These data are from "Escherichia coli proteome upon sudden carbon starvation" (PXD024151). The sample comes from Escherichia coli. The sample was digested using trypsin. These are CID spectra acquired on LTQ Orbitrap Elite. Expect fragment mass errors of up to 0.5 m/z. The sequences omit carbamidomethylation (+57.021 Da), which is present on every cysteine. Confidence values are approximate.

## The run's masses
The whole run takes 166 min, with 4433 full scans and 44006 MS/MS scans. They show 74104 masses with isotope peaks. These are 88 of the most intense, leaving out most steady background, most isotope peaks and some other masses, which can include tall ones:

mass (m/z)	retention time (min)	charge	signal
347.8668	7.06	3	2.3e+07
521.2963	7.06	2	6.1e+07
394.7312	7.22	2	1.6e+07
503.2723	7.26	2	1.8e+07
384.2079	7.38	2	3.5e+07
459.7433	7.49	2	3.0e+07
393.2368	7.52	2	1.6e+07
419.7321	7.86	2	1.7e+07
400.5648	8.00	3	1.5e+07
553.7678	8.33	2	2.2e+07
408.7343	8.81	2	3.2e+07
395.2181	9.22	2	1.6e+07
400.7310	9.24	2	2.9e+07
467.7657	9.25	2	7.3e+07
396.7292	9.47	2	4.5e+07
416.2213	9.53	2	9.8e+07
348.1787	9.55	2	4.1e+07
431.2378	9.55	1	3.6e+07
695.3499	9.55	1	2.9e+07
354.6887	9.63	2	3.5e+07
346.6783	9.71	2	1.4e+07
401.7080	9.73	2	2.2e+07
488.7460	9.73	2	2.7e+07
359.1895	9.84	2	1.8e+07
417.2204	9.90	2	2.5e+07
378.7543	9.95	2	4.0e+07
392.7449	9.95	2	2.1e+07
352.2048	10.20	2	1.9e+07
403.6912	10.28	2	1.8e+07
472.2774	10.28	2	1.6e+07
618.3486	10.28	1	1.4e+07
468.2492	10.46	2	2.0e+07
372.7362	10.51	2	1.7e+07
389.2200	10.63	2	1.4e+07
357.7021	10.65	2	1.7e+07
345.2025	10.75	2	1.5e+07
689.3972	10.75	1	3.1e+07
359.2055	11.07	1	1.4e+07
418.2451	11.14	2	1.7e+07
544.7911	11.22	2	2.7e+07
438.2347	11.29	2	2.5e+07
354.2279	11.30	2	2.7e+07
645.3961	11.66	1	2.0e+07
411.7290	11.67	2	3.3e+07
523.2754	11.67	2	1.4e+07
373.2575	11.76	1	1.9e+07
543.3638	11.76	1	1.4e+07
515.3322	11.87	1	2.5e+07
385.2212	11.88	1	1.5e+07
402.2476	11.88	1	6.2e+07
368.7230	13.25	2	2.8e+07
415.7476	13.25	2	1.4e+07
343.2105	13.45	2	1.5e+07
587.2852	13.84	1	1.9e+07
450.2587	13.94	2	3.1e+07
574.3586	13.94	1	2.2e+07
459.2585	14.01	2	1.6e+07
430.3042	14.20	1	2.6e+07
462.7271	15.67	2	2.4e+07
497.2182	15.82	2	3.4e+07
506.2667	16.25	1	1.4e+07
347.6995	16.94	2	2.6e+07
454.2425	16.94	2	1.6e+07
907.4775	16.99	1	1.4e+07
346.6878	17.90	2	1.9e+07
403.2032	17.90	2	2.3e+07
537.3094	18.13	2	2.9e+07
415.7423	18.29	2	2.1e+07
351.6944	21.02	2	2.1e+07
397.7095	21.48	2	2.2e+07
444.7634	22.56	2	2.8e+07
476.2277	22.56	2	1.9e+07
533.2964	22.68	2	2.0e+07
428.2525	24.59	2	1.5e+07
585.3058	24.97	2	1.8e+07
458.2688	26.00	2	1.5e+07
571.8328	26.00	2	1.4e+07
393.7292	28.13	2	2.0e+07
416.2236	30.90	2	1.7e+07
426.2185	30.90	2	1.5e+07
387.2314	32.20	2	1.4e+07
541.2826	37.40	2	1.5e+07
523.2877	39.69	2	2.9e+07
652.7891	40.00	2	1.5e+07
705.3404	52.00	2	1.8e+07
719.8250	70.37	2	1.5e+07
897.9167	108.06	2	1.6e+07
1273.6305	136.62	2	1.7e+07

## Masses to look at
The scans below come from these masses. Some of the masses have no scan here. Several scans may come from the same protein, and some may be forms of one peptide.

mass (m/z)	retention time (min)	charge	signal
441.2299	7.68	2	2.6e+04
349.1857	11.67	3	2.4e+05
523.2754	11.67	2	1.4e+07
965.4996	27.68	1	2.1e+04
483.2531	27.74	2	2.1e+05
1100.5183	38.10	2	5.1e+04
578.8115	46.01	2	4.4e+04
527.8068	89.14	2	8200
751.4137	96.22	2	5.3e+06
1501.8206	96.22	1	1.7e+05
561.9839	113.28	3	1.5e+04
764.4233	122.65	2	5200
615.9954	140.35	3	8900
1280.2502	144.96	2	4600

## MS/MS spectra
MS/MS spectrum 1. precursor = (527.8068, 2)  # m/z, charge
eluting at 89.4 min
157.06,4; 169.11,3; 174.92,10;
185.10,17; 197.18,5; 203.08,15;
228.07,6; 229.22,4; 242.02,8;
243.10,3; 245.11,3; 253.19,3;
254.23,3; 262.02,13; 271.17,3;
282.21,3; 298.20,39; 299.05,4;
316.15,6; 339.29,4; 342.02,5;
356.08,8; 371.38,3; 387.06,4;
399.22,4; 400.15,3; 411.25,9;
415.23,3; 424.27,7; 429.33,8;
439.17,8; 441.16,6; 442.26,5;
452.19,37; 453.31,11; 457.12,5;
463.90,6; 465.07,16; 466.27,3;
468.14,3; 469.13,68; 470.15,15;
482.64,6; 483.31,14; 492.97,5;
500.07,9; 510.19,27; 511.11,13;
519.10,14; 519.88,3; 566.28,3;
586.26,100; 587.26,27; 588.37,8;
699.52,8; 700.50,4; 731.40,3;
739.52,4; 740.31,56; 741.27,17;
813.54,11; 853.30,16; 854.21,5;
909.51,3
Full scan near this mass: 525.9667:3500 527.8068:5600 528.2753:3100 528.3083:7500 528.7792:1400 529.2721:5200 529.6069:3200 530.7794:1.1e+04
Annotated peaks: 157.06: y1-18, 174.92: y1, 242.02: b3, 245.11: y2-17, 262.02: y2, 356.08: b4, 441.16: a5, 452.19: b5-17, 453.31: b5-17 13C, 469.13: b5, 470.15: b5 13C, 566.28: b6, 586.26: y5, 587.26: y5 13C, 813.54: y7
Possible identities:
1. GALNIPNLSR 99%
From: tRNA-dihydrouridine(16) synthase (dusC, P33371)

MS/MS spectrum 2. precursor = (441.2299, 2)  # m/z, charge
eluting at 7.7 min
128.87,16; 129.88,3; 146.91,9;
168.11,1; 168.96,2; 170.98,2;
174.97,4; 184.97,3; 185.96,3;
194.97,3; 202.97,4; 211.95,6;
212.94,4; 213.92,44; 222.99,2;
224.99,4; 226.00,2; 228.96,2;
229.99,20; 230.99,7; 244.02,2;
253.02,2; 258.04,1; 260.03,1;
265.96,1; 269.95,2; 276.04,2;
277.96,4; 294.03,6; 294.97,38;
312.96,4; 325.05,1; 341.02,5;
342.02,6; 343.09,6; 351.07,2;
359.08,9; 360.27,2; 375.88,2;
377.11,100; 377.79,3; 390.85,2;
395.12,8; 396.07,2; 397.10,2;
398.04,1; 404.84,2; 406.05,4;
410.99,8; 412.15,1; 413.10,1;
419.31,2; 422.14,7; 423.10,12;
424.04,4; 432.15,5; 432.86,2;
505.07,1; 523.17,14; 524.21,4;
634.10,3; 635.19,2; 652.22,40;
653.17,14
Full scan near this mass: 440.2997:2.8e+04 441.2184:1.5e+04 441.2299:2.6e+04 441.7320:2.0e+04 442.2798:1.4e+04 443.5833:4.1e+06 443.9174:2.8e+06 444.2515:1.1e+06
Annotated peaks: 174.97: y1, 211.95: b2-18, 229.99: b2, 341.02: b3-18, 342.02: b3-17, 359.08: b3, 360.27: b3 13C, 377.11: y3-18, 395.12: y3, 396.07: y3 13C, 432.15: p-18^2, 523.17: y4, 524.21: y4 13C, 652.22: y5, 653.17: y5 13C
Possible identities:
1. TKEQGYR 98%
From: tRNA-dihydrouridine(16) synthase (dusC, P33371)

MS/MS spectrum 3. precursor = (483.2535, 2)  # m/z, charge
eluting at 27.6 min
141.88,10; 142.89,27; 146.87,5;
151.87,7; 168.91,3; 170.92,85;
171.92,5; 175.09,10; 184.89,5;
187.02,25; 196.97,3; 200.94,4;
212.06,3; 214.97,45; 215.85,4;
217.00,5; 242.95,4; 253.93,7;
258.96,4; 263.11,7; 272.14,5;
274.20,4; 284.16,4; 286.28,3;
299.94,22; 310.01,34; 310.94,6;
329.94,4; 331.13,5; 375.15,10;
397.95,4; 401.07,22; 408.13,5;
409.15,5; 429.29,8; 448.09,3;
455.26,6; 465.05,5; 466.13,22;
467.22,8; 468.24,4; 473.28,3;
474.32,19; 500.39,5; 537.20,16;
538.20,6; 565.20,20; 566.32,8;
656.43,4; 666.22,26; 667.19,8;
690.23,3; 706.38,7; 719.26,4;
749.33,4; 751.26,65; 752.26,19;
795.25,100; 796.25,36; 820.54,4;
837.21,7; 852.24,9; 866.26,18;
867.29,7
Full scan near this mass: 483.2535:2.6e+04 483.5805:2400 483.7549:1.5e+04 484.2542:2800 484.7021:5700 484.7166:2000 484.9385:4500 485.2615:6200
Annotated peaks: 142.89: a2, 170.92: b2, 299.94: b3, 310.01: y2, 401.07: a4, 409.15: y3, 448.09: y4-18, 466.13: y4, 467.22: y4 13C, 474.32: p-18^2, 537.20: y5, 538.20: y5 13C, 666.22: y6, 667.19: y6 13C, 795.25: y7, 796.25: y7 13C, 866.26: y8, 867.29: y8 13C
Possible identities:
1. VAEEAGVYK 99%
From: Formate channel FocA (focA, P0AC25)

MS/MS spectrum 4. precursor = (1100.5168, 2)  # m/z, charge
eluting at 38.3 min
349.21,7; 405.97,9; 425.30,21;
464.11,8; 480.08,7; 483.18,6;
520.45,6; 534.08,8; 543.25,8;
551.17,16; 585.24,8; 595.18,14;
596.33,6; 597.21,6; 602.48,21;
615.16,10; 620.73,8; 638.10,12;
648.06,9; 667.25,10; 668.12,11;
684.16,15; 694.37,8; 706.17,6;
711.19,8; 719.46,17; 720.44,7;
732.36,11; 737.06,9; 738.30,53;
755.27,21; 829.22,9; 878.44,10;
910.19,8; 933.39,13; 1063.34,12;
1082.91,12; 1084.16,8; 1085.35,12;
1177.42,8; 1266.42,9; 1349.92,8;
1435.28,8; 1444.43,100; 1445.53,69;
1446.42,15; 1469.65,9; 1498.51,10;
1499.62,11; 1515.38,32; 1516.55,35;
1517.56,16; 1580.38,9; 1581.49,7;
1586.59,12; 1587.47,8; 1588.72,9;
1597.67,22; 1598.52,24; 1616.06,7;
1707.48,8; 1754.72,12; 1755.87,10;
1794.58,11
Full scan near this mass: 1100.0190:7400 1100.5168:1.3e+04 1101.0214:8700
Annotated peaks: 349.21: y3, 405.97: y4, 595.18: b7-18, 596.33: b7-18 13C, 667.25: b8-17, 684.16: b8, 737.06: b9-18, 738.30: b9-17, 755.27: b9, 878.44: y18^2, 933.39: y9, 1177.42: y11, 1445.53: y14, 1446.42: y14 13C, 1498.51: y15-18, 1499.62: y15-17, 1516.55: y15, 1517.56: y15 13C, 1598.52: b17, 1794.58: b19
Possible identities:
1. NSGDAPAAAPGNN(deam)ETTEPVGTTK 55%
2. NSGDAPAAAPGN(deam)NETTEPVGTTK 10%
3. NSGDAPAAAPGNNETTEPVGTTK picked at isotope +1 10%
4. something else 25%
From: Intermembrane phospholipid transport system binding protein MlaD (mlaD, P64605), if the peptide is right

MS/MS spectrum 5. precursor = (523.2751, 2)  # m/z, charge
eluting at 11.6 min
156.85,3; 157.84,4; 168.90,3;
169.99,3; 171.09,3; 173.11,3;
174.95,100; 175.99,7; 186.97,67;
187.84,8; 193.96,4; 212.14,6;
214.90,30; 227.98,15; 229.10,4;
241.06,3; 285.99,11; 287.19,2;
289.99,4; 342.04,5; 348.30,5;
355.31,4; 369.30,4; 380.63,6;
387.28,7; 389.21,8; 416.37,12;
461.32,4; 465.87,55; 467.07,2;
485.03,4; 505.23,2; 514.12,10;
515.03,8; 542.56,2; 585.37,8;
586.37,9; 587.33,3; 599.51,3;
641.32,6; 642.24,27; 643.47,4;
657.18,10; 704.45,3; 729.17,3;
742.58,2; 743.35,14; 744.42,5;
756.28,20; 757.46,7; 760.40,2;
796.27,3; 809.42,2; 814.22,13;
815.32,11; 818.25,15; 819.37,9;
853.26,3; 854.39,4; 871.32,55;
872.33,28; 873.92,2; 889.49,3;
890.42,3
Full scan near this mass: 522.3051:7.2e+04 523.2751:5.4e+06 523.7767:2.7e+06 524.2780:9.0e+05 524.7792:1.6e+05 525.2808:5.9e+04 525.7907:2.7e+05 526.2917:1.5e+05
Annotated peaks: 174.95: y1, 186.97: a2, 214.90: b2, 285.99: b3, 289.99: y2, 380.63: y7^2, 389.21: y3, 416.37: y8^2, 465.87: y9^2, 514.12: p-18^2, 641.32: y6-18, 642.24: y6-17, 657.18: b7, 743.35: y7-17, 744.42: y7-17 13C, 756.28: b8, 757.46: b8 13C, 814.22: y8-17, 853.26: b9-18, 871.32: b9, 872.33: b9 13C
Possible identities:
1. DVATGGRVDR 99%
From: Large ribosomal subunit protein bL31 (rpmE, P0A7N0)

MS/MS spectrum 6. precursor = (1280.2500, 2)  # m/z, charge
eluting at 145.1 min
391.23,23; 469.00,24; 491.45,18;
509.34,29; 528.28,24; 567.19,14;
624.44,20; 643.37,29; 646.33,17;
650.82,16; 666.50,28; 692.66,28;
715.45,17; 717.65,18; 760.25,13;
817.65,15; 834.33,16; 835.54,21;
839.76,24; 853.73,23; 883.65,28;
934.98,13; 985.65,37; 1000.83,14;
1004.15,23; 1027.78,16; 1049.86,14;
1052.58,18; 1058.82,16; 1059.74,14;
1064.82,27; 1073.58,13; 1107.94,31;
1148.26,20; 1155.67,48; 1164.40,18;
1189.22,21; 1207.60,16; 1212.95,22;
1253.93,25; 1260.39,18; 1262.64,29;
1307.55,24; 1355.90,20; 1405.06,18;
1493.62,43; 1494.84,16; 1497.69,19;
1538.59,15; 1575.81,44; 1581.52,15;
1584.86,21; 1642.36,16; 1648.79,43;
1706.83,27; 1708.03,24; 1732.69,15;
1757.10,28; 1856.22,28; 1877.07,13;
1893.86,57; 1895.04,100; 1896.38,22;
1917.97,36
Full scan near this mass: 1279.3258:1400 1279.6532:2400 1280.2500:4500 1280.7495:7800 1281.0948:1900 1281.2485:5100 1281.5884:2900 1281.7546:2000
Annotated peaks: 666.50: b6, 985.65: y8, 1004.15: y18^2, 1058.82: b10-17, 1059.74: b10-17 13C, 1155.67: y10, 1355.90: y12, 1405.06: b13, 1877.07: y17-17, 1893.86: y17
Possible identities:
1. VLINLLPNTPETVGIINQQLLEK 90%
From: Glyoxylate/hydroxypyruvate reductase A (ghrA, P75913)

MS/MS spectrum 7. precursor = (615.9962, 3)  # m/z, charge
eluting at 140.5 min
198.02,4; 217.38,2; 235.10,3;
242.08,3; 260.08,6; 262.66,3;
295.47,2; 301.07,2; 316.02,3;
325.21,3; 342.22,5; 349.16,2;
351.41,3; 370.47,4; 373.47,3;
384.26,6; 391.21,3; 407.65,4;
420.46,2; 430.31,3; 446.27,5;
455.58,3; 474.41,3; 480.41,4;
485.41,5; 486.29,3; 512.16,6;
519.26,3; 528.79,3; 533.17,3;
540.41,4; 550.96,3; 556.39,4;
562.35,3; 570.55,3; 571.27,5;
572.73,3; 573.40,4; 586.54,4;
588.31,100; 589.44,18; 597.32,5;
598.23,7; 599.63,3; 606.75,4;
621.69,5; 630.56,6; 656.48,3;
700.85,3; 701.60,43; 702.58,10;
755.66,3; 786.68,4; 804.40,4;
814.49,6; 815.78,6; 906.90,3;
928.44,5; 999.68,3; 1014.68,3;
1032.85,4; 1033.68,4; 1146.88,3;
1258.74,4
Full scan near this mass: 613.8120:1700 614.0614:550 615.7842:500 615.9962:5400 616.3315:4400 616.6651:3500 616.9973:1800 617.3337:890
Annotated peaks: 260.08: b2, 349.16: y3, 446.27: b4, 573.40: b10^2, 588.31: y6, 589.44: y6 13C, 700.85: y13^2, 701.60: y7, 702.58: y7 13C, 804.40: b7, 814.49: y8, 1258.74: b11
Possible identities:
1. MKADNPFDLLLPAAMAK 99%
From: Formate channel FocA (focA, P0AC25)

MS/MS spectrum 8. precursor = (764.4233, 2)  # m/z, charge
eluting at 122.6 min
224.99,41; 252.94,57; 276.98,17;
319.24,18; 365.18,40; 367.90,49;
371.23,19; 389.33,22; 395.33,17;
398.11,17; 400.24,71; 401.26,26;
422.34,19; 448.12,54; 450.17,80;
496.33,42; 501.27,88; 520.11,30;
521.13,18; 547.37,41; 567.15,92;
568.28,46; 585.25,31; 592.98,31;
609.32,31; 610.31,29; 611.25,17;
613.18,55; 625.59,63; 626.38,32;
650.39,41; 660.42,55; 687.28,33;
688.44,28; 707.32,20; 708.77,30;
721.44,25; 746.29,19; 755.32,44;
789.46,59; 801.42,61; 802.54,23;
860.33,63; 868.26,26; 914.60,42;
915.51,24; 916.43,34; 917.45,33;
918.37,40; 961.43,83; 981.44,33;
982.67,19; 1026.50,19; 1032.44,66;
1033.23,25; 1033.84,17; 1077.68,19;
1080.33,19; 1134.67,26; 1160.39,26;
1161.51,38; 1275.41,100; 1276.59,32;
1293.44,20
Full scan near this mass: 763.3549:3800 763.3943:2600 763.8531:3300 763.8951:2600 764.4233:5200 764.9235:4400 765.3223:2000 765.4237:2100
Annotated peaks: 224.99: a2, 252.94: b2, 319.24: y3, 367.90: b3, 395.33: y7^2, 448.12: y4, 496.33: b4, 547.37: y5, 567.15: b5, 568.28: b5 13C, 660.42: y6, 755.32: p-18^2, 789.46: y7, 860.33: y8, 868.26: b8, 961.43: y9, 981.44: b9, 1032.44: y10, 1080.33: b10, 1160.39: y11, 1275.41: y12, 1276.59: y12 13C, 1293.44: b12-17
Possible identities:
1. (+26)-LIDQATAEIVETAK 85%
2. something else 15%
From: Small ribosomal subunit protein uS10 (rpsJ, P0A7R7)

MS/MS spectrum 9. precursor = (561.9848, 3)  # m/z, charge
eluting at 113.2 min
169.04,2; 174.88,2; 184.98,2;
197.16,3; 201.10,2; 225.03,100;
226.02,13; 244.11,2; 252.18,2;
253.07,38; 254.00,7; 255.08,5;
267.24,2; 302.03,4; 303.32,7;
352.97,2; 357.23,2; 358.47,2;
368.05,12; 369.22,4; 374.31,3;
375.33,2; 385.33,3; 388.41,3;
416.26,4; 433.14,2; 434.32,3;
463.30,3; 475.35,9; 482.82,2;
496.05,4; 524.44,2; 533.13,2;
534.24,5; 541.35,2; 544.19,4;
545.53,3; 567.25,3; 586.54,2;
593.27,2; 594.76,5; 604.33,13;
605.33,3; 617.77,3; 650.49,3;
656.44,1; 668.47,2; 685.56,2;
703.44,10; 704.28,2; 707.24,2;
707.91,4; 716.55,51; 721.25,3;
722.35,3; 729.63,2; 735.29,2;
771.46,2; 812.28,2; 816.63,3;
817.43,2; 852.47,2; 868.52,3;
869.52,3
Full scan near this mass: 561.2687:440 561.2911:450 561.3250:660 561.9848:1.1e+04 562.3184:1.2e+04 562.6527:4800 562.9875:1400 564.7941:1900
Against scan 8, this peptide measures about 156.10 Da heavier. Shared peaks include that scan's b2, b3, b5 and b8. Moved by the same mass: scan 8's y3 to 475.35 (y4 here), y4 to 604.33 (y5 here), y5 to 703.44 (y6 here), y6 to 816.63 (y7 here).
Annotated peaks: 225.03: a2, 253.07: b2, 303.32: y2, 357.23: y3-17, 368.05: b3, 369.22: b3 13C, 374.31: y3, 475.35: y4, 567.25: b5, 604.33: y5, 703.44: y6, 704.28: y6 13C, 716.55: y13^2, 816.63: y7, 868.52: b8
Possible identities:
1. (+26)-LIDQATAEIVETAKR 85%
2. something else 15%
From: Small ribosomal subunit protein uS10 (rpsJ, P0A7R7)

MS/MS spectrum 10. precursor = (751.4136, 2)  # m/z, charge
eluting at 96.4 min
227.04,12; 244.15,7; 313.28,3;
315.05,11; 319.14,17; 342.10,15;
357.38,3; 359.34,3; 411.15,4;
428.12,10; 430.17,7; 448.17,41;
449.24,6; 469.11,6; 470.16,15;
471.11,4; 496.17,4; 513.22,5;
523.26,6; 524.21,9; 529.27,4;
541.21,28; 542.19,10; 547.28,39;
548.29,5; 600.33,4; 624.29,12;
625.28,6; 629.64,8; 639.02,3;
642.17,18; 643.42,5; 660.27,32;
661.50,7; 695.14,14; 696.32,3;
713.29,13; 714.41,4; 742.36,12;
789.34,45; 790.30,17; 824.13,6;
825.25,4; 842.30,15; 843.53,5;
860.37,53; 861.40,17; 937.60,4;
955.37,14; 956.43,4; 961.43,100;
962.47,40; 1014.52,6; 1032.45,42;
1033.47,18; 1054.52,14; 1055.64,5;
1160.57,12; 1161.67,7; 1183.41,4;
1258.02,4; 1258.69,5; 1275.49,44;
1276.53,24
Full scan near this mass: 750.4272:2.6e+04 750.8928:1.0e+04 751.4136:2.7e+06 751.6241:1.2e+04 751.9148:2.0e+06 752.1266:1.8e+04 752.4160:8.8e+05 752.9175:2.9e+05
Against scan 8, the neutral mass is about 26.02 Da lighter. Recurring here: scan 8's y5, y6, y7, y8, y9, y10, y11 and y12. Shifted by that mass: scan 8's b2 to 227.04, b3 to 342.10, b4 to 470.16, b5 to 541.21, b8 to 842.30.
Annotated peaks: 227.04: b2, 319.14: y3, 342.10: b3, 430.17: y4-18, 448.17: y4, 449.24: y4 13C, 470.16: b4, 471.11: b4 13C, 513.22: a5, 523.26: b5-18, 524.21: b5-17, 529.27: y5-18, 541.21: b5, 542.19: b5 13C, 547.28: y5, 548.29: y5 13C, 624.29: b6-18, 642.17: b6, 660.27: y6, 695.14: y13^2 or b7-18, 713.29: b7, 714.41: b7 13C, 742.36: p-18^2, 789.34: y7, 790.30: y7 13C, 842.30: b8, 860.37: y8, 861.40: y8 13C, 955.37: b9, 956.43: b9 13C, 961.43: y9, 962.47: y9 13C, 1014.52: y10-18, 1032.45: y10, 1033.47: y10 13C, 1054.52: b10, 1055.64: b10 13C, 1160.57: y11, 1161.67: y11 13C, 1183.41: b11, 1275.49: y12, 1276.53: y12 13C
Possible identities:
1. LIDQATAEIVETAK 99%
From: Small ribosomal subunit protein uS10 (rpsJ, P0A7R7)

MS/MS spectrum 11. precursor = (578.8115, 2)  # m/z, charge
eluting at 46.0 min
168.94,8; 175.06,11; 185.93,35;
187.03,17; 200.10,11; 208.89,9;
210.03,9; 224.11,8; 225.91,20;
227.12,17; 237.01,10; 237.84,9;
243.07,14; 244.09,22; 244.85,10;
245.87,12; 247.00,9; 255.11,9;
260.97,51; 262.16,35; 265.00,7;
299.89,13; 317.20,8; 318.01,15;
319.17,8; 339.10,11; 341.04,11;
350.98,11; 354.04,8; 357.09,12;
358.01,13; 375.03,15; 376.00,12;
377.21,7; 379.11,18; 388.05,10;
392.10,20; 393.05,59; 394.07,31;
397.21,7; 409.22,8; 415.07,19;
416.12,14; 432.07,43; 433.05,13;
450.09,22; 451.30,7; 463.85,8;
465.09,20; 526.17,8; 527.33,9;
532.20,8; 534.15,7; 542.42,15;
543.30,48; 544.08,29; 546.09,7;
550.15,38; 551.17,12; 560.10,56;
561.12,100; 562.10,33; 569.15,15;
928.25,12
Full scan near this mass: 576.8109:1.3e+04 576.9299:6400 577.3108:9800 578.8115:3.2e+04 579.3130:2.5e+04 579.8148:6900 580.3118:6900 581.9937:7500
Annotated peaks: none
Possible identities: no confident match

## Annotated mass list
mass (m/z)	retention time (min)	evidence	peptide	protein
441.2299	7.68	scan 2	TKEQGYR	dusC
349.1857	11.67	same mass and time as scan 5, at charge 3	DVATGGRVDR	rpmE
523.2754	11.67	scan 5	DVATGGRVDR	rpmE
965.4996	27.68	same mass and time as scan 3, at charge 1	VAEEAGVYK	focA
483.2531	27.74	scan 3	VAEEAGVYK	focA
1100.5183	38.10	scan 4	NSGDAPAAAPGNN(deam)ETTEPVGTTK (uncertain)	mlaD, if the peptide is right
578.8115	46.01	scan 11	not assigned	-
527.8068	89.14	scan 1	GALNIPNLSR	dusC
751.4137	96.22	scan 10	LIDQATAEIVETAK	rpsJ
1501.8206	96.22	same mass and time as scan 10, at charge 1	LIDQATAEIVETAK	rpsJ
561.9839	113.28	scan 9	(+26)-LIDQATAEIVETAKR	rpsJ
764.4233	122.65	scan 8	(+26)-LIDQATAEIVETAK	rpsJ
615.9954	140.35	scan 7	MKADNPFDLLLPAAMAK	focA
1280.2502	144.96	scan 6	VLINLLPNTPETVGIINQQLLEK	ghrA

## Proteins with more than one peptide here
- Scans 1 and 2: 2 peptides of tRNA-dihydrouridine(16) synthase (dusC, P33371). These scans cover residues 171-177 and 226-235 of its 315 residues.
- Scans 3 and 7: 2 peptides of Formate channel FocA (focA, P0AC25). These scans cover residues 1-26 of its 285 residues.
- Scans 8, 9 and 10: 2 peptides of Small ribosomal subunit protein uS10 (rpsJ, P0A7R7). These scans cover residues 17-31 of its 103 residues.